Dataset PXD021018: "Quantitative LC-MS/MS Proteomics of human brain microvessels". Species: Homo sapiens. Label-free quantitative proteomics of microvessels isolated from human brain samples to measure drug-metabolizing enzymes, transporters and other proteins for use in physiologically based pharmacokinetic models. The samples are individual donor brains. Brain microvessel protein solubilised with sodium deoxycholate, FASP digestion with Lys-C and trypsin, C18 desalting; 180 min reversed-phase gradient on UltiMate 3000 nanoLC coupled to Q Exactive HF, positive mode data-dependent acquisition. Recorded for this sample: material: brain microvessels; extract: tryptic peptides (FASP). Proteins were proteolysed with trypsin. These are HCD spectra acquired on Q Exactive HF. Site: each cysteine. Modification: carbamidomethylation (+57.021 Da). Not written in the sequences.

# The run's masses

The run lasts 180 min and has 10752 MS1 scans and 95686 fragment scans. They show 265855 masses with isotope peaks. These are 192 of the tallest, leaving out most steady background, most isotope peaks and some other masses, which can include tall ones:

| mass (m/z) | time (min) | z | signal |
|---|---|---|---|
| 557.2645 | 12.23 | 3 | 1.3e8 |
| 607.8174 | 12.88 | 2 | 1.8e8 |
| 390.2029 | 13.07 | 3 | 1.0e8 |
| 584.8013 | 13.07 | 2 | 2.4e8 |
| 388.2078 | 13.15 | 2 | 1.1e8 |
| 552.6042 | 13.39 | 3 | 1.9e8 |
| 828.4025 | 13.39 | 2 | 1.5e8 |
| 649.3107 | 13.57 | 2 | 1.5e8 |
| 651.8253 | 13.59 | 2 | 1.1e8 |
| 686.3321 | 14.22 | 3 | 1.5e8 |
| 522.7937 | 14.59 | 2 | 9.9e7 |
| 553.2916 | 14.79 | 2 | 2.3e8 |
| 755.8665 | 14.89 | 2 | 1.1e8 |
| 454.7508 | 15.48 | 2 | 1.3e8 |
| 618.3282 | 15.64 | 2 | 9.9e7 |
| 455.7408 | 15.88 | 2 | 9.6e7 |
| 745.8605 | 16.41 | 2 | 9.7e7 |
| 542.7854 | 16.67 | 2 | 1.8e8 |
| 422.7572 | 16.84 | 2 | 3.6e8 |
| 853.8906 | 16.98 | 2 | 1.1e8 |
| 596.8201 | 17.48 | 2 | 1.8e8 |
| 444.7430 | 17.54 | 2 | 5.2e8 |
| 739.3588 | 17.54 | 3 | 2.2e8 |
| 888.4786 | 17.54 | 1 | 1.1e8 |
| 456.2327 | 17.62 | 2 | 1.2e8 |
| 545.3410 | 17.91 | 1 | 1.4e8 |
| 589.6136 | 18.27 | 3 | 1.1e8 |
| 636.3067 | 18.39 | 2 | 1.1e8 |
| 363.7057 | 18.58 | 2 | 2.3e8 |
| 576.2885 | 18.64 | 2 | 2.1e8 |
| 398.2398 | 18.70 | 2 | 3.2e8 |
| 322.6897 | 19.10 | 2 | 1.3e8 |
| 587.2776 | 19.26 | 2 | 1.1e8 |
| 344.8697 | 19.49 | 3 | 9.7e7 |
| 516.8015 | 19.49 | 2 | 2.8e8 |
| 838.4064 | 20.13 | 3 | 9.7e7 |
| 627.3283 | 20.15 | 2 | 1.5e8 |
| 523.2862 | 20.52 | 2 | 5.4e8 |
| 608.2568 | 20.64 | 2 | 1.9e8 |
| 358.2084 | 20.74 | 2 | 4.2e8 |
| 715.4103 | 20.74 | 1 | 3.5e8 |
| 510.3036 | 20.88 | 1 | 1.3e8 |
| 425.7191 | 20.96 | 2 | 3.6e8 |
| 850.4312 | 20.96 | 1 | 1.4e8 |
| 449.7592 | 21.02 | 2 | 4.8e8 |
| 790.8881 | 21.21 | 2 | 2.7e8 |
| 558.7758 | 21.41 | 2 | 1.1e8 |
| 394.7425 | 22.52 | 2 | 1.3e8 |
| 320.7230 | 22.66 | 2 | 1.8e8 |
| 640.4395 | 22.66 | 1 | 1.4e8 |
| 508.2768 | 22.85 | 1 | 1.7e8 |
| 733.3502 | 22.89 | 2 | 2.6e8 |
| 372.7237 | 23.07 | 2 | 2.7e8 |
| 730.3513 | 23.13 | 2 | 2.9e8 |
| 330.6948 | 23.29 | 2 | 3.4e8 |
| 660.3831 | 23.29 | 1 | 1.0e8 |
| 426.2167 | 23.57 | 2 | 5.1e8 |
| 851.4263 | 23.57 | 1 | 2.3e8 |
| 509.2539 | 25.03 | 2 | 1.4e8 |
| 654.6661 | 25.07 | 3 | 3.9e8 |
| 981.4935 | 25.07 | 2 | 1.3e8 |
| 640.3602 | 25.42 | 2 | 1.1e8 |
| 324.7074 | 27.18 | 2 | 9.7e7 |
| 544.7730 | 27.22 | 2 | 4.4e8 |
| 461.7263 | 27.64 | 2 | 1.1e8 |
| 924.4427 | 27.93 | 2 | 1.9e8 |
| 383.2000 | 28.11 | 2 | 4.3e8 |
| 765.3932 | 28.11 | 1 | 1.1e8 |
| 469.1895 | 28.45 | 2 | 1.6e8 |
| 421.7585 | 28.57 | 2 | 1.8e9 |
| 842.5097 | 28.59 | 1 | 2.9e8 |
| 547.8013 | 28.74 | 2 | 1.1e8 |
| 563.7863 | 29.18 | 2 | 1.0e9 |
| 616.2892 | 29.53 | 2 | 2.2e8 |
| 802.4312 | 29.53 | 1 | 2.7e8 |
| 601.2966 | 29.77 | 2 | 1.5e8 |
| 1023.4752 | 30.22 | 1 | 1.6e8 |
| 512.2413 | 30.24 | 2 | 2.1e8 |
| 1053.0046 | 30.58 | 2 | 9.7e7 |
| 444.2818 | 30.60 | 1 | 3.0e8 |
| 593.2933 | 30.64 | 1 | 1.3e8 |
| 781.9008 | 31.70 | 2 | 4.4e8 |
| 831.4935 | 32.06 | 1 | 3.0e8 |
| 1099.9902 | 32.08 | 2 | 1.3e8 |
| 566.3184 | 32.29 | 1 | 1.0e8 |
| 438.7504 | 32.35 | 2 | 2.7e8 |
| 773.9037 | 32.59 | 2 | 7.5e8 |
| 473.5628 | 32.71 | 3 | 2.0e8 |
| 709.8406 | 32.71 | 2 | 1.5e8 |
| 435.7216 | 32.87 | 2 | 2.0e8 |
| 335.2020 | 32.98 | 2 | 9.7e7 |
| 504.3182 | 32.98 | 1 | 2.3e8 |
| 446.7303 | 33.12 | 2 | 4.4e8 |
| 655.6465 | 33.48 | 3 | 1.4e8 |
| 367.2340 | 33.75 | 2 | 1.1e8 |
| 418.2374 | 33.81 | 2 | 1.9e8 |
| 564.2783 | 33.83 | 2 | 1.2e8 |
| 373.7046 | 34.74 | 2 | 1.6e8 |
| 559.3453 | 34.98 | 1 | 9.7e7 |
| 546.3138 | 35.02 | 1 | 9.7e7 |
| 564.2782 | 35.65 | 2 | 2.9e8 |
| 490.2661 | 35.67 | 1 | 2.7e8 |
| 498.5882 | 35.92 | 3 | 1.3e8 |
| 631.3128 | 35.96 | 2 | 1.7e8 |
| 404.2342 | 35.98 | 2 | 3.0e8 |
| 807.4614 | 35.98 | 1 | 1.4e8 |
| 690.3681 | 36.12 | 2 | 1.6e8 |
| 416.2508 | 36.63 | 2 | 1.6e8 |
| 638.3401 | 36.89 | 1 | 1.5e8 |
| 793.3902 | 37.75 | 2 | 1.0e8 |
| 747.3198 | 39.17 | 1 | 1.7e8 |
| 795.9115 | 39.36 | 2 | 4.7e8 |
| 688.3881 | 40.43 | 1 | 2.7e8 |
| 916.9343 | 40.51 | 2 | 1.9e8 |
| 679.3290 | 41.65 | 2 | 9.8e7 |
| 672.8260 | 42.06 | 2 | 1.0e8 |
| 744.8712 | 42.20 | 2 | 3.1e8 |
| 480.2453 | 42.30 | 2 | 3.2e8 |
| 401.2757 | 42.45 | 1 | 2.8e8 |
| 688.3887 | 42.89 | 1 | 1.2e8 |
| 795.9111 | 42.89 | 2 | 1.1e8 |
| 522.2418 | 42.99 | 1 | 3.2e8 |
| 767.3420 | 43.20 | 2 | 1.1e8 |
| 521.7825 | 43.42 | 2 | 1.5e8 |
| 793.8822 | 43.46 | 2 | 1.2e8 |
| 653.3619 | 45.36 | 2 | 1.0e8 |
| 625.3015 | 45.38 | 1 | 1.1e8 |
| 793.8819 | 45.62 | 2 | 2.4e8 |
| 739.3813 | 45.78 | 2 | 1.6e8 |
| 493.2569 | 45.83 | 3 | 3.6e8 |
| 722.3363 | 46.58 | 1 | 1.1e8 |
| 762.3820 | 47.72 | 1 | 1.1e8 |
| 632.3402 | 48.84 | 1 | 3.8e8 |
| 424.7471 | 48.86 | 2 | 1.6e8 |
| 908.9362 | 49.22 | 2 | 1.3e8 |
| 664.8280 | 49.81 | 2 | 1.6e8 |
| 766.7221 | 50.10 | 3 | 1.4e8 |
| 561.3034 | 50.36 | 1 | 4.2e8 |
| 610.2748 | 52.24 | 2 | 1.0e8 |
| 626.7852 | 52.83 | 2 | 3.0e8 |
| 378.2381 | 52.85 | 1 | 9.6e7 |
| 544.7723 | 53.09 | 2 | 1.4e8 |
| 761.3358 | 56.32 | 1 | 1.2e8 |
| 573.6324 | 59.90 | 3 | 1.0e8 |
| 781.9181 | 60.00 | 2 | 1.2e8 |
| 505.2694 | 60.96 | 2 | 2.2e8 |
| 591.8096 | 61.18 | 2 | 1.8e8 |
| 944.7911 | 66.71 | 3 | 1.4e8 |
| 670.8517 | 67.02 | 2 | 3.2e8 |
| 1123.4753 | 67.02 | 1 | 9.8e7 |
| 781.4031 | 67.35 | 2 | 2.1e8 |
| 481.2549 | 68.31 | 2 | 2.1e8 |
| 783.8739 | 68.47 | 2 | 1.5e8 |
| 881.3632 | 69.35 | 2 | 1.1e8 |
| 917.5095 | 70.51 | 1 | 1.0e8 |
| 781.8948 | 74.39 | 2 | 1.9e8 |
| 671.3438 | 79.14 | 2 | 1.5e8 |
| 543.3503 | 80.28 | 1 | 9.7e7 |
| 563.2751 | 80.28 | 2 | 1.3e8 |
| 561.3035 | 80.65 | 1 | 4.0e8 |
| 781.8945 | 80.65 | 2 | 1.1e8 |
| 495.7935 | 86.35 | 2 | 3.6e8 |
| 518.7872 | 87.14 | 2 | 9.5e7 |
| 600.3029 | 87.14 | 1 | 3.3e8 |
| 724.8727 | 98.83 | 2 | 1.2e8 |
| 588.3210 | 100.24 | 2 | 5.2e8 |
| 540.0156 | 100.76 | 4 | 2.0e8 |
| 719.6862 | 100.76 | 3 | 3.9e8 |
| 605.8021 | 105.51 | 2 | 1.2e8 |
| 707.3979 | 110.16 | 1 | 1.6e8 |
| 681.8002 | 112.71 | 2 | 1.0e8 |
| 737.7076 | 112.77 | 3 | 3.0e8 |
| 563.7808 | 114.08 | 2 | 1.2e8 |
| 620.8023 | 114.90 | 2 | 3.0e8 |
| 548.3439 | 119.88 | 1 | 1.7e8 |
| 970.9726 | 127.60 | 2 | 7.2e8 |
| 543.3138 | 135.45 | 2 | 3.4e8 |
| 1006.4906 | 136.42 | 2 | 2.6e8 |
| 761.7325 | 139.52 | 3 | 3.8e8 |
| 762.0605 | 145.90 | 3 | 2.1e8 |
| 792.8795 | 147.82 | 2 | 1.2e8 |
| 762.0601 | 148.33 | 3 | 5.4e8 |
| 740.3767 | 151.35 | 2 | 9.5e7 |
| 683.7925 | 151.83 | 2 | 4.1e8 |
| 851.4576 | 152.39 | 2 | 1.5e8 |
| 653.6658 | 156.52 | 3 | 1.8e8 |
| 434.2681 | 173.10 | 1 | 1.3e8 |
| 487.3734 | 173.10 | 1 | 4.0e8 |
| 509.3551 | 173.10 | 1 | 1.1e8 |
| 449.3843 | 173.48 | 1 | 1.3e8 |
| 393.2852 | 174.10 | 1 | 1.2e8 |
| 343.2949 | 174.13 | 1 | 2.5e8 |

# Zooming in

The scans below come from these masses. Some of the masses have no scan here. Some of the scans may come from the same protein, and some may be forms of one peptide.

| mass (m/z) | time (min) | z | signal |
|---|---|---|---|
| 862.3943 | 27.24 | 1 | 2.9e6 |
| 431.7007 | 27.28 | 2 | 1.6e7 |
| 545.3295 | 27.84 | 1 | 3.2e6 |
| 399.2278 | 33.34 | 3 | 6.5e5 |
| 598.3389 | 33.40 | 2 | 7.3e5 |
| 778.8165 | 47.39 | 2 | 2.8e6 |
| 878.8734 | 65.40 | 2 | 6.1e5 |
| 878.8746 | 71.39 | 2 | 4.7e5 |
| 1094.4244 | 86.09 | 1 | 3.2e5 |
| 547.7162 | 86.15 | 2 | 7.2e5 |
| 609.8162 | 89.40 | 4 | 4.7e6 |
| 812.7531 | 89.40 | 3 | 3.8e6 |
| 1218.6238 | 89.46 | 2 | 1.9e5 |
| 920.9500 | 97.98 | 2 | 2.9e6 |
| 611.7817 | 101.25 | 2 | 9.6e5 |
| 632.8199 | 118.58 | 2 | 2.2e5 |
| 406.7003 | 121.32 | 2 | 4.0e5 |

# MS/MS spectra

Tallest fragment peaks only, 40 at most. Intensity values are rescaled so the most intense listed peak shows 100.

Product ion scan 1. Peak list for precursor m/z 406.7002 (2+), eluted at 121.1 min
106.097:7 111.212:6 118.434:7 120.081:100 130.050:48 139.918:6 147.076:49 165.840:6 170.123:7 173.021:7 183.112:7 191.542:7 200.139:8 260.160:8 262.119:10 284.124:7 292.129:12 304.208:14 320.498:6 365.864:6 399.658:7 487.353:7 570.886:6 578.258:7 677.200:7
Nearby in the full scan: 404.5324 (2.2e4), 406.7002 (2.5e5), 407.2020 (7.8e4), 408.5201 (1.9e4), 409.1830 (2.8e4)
ID: SGFFNLQ
Certainty: highly likely, 90%
Protein: Laminin subunit alpha-2 (LAMA2, P24043)
Fragment annotation: immonium F at 120.081, y1-NH3 at 130.050, y1 at 147.076, y2 at 260.160, internal-FN at 262.119, b3 at 292.129

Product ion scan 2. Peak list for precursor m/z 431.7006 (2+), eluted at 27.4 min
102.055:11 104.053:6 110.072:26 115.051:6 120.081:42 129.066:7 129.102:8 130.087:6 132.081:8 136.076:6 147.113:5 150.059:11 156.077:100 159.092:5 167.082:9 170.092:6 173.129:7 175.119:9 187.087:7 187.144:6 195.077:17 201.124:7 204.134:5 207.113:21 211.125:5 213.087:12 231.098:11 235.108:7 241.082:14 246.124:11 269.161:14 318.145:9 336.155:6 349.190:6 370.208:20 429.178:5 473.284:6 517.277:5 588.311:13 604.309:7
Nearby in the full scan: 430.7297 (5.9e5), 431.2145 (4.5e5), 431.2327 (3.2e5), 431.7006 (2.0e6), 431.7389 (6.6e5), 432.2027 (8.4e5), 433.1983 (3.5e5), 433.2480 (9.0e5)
ID: EESFTIH
Certainty: almost certain, 99%
Protein: Laminin subunit alpha-2 (LAMA2, P24043) (or a close relative)
Fragment annotation: a1 at 102.055, immonium H at 110.072, immonium F at 120.081, y1 at 156.077, internal-SF-CO at 207.113, a2 at 231.098, internal-SF at 235.108, b2-H2O at 241.082, y2 at 269.161, internal-SFT-H2O at 318.145, internal-SFT at 336.155, y3 at 370.208, y4 at 517.277, y5 at 604.309

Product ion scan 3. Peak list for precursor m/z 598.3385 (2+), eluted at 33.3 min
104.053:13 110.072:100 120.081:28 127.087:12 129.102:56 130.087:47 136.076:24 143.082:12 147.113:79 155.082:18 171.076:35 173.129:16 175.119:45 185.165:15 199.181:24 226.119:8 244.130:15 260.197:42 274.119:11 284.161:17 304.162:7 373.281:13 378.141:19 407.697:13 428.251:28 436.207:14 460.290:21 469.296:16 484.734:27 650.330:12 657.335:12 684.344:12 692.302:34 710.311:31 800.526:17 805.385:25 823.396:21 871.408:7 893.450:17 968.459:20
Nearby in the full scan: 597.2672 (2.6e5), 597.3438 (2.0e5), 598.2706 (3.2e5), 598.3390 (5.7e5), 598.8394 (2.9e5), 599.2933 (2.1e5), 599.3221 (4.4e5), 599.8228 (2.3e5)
ID: EEHTNVLLLK
Certainty: almost certain, 99%
Protein: Laminin subunit alpha-2 (LAMA2, P24043)
Fragment annotation: immonium H at 110.072, y1-H2O at 129.102, y1-NH3 at 130.087, y1 at 147.113, y2 at 260.197, y3 at 373.281, b3-H2O at 378.141, internal-TNVL at 428.251, y8-H2O(2+) at 460.290, y8(2+) at 469.296, b6-H2O at 692.302, b6 at 710.311, y7 at 800.526, b7-H2O at 805.385, b7 at 823.396

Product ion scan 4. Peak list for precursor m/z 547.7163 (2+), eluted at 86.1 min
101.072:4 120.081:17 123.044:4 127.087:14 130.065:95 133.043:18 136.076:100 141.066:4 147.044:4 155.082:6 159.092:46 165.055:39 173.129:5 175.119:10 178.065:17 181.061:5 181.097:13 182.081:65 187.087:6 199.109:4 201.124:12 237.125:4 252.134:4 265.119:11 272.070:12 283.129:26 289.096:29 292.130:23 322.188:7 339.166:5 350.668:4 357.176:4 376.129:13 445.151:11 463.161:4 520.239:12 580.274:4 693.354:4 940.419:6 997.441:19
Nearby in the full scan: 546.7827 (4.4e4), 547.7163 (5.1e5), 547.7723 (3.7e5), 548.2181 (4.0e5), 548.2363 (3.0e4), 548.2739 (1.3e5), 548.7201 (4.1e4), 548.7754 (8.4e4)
ID: CQSSYWTY
Certainty: almost certain, 99%
Protein: Laminin subunit alpha-2 (LAMA2, P24043)
Fragment annotation: immonium Q at 101.072, a1 at 133.043, immonium Y at 136.076, immonium W at 159.092, y1 at 182.081, y2-H2O at 265.119, b2-NH3 at 272.070, y2 at 283.129, b2 at 289.096, b3 at 376.129, b4-H2O at 445.151, b4 at 463.161

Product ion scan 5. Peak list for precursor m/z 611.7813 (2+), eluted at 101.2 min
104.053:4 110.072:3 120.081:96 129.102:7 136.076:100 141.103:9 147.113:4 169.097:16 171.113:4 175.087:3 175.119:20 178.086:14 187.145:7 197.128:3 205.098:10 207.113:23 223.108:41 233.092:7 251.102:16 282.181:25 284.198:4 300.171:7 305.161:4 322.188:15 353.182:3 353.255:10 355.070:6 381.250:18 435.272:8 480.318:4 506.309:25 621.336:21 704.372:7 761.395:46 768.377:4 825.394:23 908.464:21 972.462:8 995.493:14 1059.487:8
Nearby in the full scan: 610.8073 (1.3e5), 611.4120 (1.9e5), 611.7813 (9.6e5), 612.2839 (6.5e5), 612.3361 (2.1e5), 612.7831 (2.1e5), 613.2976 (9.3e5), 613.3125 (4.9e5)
ID: YSFGM(ox)DAIFR
Certainty: almost certain, 99%
Protein: Laminin subunit alpha-2 (LAMA2, P24043)
Fragment annotation: immonium M at 104.053, immonium F at 120.081, immonium Y at 136.076, y1 at 175.119, internal-FG at 205.098, a2 at 223.108, b2-H2O at 233.092, b2 at 251.102, y2-NH3 at 305.161, y2 at 322.188, y3 at 435.272, y4 at 506.309, y5 at 621.336, y6-CH4SO at 704.372, y7-CH4SO at 761.395, y6 at 768.377, y7 at 825.394, y8-CH4SO at 908.464, y8 at 972.462, y9-CH4SO at 995.493, y9 at 1059.487

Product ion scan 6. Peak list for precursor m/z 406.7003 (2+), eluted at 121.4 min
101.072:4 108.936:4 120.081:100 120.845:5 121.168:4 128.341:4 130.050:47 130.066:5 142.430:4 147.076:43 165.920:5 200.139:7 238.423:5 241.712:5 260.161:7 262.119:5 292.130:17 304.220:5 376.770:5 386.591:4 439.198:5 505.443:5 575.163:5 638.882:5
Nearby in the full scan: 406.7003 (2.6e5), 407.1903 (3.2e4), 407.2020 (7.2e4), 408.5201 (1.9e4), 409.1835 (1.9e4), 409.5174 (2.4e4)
The same precursor as scan 1 and at about the same time. The peaks in common include scan 1's b3, y1 and y2.
ID: SGFFNLQ
Certainty: highly likely, 95%
Protein: Laminin subunit alpha-2 (LAMA2, P24043)
Fragment annotation: immonium Q at 101.072, immonium F at 120.081, y1-NH3 at 130.050, y1 at 147.076, y2 at 260.161, internal-FN at 262.119, b3 at 292.130, b4 at 439.198

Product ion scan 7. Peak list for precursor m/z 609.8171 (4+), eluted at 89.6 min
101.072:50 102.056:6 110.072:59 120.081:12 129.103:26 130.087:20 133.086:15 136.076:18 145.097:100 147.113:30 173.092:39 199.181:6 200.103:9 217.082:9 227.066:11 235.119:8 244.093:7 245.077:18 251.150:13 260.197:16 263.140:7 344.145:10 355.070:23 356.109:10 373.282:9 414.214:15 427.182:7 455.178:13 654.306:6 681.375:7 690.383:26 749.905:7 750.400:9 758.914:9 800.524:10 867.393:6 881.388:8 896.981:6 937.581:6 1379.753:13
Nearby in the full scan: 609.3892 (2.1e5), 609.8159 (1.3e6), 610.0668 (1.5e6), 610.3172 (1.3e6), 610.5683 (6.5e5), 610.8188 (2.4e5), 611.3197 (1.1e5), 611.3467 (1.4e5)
Relative to scan 3, this peptide measures about 1240.58 Da heavier. Shared peaks include that scan's y1, y2, y3 and y7.
ID: TAQDEVYLHPSEEHTNVLLLK
Certainty: highly likely, 90%
Protein: Laminin subunit alpha-2 (LAMA2, P24043)
Fragment annotation: immonium Q at 101.072, immonium E at 102.056, immonium H at 110.072, y1-H2O at 129.103, y1-NH3 at 130.087, immonium Y at 136.076, a2 at 145.097, y1 at 147.113, b2 at 173.092, internal-AQ at 200.103, internal-SE at 217.082, internal-DE-H2O at 227.066, internal-HP at 235.119, internal-QD at 244.093, internal-DE at 245.077, internal-LH at 251.150, y2 at 260.197, internal-VY at 263.140, internal-DEV at 344.145, y3 at 373.282, internal-YLH at 414.214, y12-H2O(2+) at 681.375, y12(2+) at 690.383, y13-H2O(2+) at 749.905, y13-NH3(2+) at 750.400, y13(2+) at 758.914, y7 at 800.524, y15(2+) at 896.981, y8 at 937.581, y12 at 1379.753

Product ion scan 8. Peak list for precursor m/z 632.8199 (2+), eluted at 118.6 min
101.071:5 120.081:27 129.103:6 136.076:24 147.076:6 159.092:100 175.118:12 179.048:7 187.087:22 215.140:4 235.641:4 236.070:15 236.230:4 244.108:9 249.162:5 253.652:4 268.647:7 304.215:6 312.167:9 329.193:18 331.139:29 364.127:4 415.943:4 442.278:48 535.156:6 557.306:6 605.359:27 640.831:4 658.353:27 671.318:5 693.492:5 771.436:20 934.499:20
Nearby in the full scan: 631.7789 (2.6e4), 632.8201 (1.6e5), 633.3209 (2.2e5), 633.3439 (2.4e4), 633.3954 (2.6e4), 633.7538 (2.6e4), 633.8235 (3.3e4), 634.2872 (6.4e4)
ID: SGWYLTDLPGR
Certainty: almost certain, 99%
Protein: Laminin subunit alpha-2 (LAMA2, P24043)
Fragment annotation: immonium Y at 136.076, immonium W at 159.092, y1 at 175.118, internal-LT at 215.140, internal-GW at 244.108, y3-NH3 at 312.167, y3 at 329.193, b3 at 331.139, y4 at 442.278, y5 at 557.306, y6 at 658.353, y7 at 771.436, y8 at 934.499

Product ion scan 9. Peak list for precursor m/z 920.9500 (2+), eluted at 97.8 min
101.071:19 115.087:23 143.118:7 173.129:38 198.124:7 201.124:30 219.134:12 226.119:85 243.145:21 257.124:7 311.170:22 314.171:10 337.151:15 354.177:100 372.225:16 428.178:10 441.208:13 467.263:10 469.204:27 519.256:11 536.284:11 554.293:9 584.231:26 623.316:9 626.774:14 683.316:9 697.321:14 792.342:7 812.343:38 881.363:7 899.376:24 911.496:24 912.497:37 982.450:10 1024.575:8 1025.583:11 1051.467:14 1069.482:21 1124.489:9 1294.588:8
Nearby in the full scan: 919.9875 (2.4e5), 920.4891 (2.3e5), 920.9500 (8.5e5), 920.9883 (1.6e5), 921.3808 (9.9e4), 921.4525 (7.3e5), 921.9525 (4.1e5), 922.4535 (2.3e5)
ID: VAPQQDDLDSPQQISIS
Certainty: highly likely, 90%
Protein: Laminin subunit alpha-2 (LAMA2, P24043)
Fragment annotation: immonium Q at 101.071, a2 at 143.118, y2-H2O at 201.124, y2 at 219.134, b9 at 982.450, b10-H2O at 1051.467, b10 at 1069.482, b12 at 1294.588

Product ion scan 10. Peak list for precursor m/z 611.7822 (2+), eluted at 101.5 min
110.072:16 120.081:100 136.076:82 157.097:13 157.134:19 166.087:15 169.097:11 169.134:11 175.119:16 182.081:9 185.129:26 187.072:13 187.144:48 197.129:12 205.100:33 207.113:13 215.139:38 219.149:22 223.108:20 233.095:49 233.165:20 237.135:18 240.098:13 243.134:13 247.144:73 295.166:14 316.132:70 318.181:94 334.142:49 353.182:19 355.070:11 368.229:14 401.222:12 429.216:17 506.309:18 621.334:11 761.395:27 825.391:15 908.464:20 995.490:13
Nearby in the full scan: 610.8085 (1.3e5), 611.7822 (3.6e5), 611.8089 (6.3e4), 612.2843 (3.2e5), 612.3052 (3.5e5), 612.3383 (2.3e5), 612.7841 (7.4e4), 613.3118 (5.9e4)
The same precursor as scan 5 and at about the same time. Shared peaks include that scan's y1, y4, y5 and y7.
ID: YSFGM(ox)DAIFR
Certainty: more likely than not, 80%
Protein: Laminin subunit alpha-2 (LAMA2, P24043), if the peptide is right
Fragment annotation: immonium F at 120.081, immonium Y at 136.076, y1 at 175.119, a2 at 223.108, b2-H2O at 233.095, y4 at 506.309, y5 at 621.334, y7-CH4SO at 761.395, y7 at 825.391, y8-CH4SO at 908.464, y9-CH4SO at 995.490

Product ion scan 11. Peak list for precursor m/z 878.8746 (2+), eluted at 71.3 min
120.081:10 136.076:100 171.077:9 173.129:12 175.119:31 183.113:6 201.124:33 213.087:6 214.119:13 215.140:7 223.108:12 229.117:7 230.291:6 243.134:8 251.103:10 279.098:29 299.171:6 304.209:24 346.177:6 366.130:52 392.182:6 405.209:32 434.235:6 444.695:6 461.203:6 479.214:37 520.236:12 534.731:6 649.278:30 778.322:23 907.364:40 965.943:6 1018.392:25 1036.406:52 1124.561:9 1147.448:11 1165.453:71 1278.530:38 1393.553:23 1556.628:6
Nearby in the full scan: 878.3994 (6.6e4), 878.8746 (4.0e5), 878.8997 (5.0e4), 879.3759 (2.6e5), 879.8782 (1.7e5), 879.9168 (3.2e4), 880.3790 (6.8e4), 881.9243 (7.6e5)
ID: ISYDLEEEEEDTER
Certainty: almost certain, 99%
Protein: Laminin subunit alpha-2 (LAMA2, P24043)
Fragment annotation: immonium Y at 136.076, a2 at 173.129, y1 at 175.119, b2-H2O at 183.113, b2 at 201.124, internal-LE-CO at 215.140, internal-SY-CO at 223.108, internal-DL at 229.117, internal-LE at 243.134, internal-SY at 251.103, internal-YD at 279.098, b3-H2O at 346.177, internal-SYD at 366.130, internal-YDL at 392.182, y3 at 405.209, b4-H2O at 461.203, b4 at 479.214, y4 at 520.236, y5 at 649.278, y6 at 778.322, y7 at 907.364, y8-H2O at 1018.392, y8 at 1036.406, y9-H2O at 1147.448, y9 at 1165.453, y10 at 1278.530, y11 at 1393.553, y12 at 1556.628

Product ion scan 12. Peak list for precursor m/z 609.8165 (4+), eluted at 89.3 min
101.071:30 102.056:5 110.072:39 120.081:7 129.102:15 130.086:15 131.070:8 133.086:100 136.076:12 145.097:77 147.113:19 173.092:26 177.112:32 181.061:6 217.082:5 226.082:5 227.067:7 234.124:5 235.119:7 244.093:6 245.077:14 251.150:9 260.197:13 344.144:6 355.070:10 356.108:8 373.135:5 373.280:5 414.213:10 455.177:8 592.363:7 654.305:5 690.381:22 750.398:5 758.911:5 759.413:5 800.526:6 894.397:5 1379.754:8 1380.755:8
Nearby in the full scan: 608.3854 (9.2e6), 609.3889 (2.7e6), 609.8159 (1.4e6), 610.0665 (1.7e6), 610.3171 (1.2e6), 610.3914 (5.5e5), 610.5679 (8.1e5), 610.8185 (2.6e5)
The same precursor as scan 7 and at about the same time. Shared peaks include scan 7's b2, y1, y2, y3, y7, y12, y12(2+) and y13(2+).
ID: TAQDEVYLHPSEEHTNVLLLK
Certainty: highly likely, 90%
Protein: Laminin subunit alpha-2 (LAMA2, P24043)
Fragment annotation: immonium Q at 101.071, immonium E at 102.056, immonium H at 110.072, y1-H2O at 129.102, y1-NH3 at 130.086, immonium Y at 136.076, a2 at 145.097, y1 at 147.113, b2 at 173.092, internal-SE at 217.082, internal-DE-H2O at 227.067, internal-HP at 235.119, internal-QD at 244.093, internal-DE at 245.077, internal-LH at 251.150, y2 at 260.197, internal-DEV at 344.144, internal-QDE at 373.135, y3 at 373.280, internal-YLH at 414.213, y12(2+) at 690.381, y13-NH3(2+) at 750.398, y13(2+) at 758.911, y13(2+) M+1 at 759.413, y7 at 800.526, y12 at 1379.754, y12 M+1 at 1380.755

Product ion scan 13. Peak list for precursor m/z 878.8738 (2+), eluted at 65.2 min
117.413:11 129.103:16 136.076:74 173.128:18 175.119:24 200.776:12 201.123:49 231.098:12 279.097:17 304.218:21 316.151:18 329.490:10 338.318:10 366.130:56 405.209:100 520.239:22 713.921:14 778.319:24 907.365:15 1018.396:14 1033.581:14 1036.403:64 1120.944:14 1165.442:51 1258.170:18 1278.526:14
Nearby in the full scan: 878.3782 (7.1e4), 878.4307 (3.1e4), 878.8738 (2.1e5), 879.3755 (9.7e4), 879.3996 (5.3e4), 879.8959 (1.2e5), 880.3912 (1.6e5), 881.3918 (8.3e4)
Same precursor as scan 11, but 6 min earlier. Recurring here: that scan's y1, y3, y4, y6, y7, y8, y9 and y10.
ID: ISYDLEEEEEDTER
Certainty: almost certain, 99%
Protein: Laminin subunit alpha-2 (LAMA2, P24043)
Fragment annotation: immonium Y at 136.076, a2 at 173.128, y1 at 175.119, b2 at 201.123, internal-TE at 231.098, internal-YD at 279.097, internal-SYD at 366.130, y3 at 405.209, y4 at 520.239, y6 at 778.319, y7 at 907.365, y8-H2O at 1018.396, y8 at 1036.403, y9 at 1165.442, y10 at 1278.526

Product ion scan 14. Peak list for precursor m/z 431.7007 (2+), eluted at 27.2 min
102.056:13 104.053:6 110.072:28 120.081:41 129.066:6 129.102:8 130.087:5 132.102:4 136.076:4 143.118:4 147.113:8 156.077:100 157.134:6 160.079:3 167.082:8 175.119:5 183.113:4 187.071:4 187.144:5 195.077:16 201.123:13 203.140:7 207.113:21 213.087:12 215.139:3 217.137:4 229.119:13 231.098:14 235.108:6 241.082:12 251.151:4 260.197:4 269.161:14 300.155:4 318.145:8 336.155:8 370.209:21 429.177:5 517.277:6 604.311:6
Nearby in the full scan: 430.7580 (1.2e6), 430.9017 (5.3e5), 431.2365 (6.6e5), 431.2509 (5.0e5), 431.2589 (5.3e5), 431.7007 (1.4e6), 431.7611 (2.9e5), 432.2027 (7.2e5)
Same precursor as scan 2 and at about the same time. The peaks in common include scan 2's y1, y2, y3, y4 and y5.
ID: EESFTIH
Certainty: almost certain, 99%
Protein: Laminin subunit alpha-2 (LAMA2, P24043) (or a close relative)
Fragment annotation: a1 at 102.056, immonium H at 110.072, immonium F at 120.081, y1 at 156.077, internal-TI-CO at 187.144, internal-SF-CO at 207.113, internal-TI at 215.139, a2 at 231.098, internal-SF at 235.108, b2-H2O at 241.082, y2-H2O at 251.151, y2 at 269.161, internal-SFT-H2O at 318.145, internal-SFT at 336.155, y3 at 370.209, y4 at 517.277, y5 at 604.311

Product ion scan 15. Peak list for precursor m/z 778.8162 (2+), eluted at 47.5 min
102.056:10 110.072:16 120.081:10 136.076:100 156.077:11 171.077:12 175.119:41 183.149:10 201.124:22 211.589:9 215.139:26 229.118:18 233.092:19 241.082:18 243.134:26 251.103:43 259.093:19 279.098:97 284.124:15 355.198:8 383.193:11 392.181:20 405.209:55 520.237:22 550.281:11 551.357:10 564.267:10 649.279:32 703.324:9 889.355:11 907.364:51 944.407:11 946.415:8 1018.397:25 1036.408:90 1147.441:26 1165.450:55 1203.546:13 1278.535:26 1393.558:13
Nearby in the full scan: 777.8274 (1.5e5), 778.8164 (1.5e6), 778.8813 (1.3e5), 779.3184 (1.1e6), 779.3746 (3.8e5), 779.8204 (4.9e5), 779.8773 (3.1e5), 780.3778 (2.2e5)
Compared with scan 13, the neutral mass is about 200.12 Da lighter. Shared peaks include scan 13's y1, y3, y4, y7, y8, y9 and y10.
ID: YDLEEEEEDTER
Certainty: almost certain, 99%
Protein: Laminin subunit alpha-2 (LAMA2, P24043)
Fragment annotation: immonium E at 102.056, immonium Y at 136.076, y1 at 175.119, internal-DL-CO at 201.124, internal-LE-CO at 215.139, internal-DL at 229.118, internal-EE-H2O at 241.082, internal-LE at 243.134, a2 at 251.103, internal-EE at 259.093, b2 at 279.098, b3 at 392.181, y3 at 405.209, y4 at 520.237, y5 at 649.279, y7-H2O at 889.355, y7 at 907.364, y8-H2O at 1018.397, y8 at 1036.408, y9-H2O at 1147.441, y9 at 1165.450, y10 at 1278.535, y11 at 1393.558

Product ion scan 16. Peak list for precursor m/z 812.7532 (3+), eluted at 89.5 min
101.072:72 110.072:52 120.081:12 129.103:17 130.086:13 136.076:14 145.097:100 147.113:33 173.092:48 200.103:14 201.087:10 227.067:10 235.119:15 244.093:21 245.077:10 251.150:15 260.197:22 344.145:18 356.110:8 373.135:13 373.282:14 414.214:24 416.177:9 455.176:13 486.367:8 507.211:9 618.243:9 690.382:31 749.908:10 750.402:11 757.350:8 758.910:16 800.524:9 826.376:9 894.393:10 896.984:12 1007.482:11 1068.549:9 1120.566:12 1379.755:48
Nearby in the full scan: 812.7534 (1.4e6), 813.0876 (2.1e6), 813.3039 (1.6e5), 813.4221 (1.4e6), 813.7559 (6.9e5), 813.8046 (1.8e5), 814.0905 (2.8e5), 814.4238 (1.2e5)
Same neutral mass as scan 12, at another charge and at about the same time. Shared peaks include that scan's b2, y1, y2, y3, y7, y12, y12(2+) and y13(2+).
ID: TAQDEVYLHPSEEHTNVLLLK
Certainty: almost certain, 99%
Protein: Laminin subunit alpha-2 (LAMA2, P24043)
Fragment annotation: immonium Q at 101.072, immonium H at 110.072, y1-H2O at 129.103, y1-NH3 at 130.086, immonium Y at 136.076, a2 at 145.097, y1 at 147.113, b2 at 173.092, internal-AQ at 200.103, internal-DE-H2O at 227.067, internal-HP at 235.119, internal-QD at 244.093, internal-DE at 245.077, internal-LH at 251.150, y2 at 260.197, internal-DEV at 344.145, internal-QDE at 373.135, y3 at 373.282, internal-YLH at 414.214, b4 at 416.177, y4 at 486.367, internal-DEVY at 507.211, y12(2+) at 690.382, y13-H2O(2+) at 749.908, y13-NH3(2+) at 750.402, y13(2+) at 758.910, y7 at 800.524, y15(2+) at 896.984, y18(2+) at 1068.549, y12 at 1379.755

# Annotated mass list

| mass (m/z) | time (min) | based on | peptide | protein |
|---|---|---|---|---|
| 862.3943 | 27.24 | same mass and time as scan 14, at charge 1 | EESFTIH | LAMA2 (or a close relative) |
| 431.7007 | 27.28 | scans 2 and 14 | EESFTIH | LAMA2 (or a close relative) |
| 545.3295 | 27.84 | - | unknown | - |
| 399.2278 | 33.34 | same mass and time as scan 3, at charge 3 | EEHTNVLLLK | LAMA2 |
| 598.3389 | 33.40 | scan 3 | EEHTNVLLLK | LAMA2 |
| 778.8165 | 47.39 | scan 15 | YDLEEEEEDTER | LAMA2 |
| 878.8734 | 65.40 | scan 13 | ISYDLEEEEEDTER | LAMA2 |
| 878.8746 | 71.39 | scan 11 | ISYDLEEEEEDTER | LAMA2 |
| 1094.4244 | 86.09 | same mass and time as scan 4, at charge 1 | CQSSYWTY | LAMA2 |
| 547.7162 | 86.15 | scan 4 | CQSSYWTY | LAMA2 |
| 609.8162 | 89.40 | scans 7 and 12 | TAQDEVYLHPSEEHTNVLLLK | LAMA2 |
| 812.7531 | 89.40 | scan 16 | TAQDEVYLHPSEEHTNVLLLK | LAMA2 |
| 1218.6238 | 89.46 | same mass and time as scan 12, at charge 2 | TAQDEVYLHPSEEHTNVLLLK | LAMA2 |
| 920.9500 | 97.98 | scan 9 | VAPQQDDLDSPQQISIS | LAMA2 |
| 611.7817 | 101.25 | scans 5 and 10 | YSFGM(ox)DAIFR | LAMA2 |
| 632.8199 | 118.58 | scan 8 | SGWYLTDLPGR | LAMA2 |
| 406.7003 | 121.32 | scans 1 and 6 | SGFFNLQ | LAMA2 |

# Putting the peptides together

- Scans 1, 2, 3, 4, 5, 6, 7, 8, 9, 11, 12, 13, 14, 15 and 16: 10 peptides of Laminin subunit alpha-2 (LAMA2, P24043). These scans cover residues 502-508, 527-534, 541-551, 554-570, 606-619, 636-663 and 690-699 of its 3122 residues. 1 of the peptides could also come from a close relative. Scan 10 may belong here too.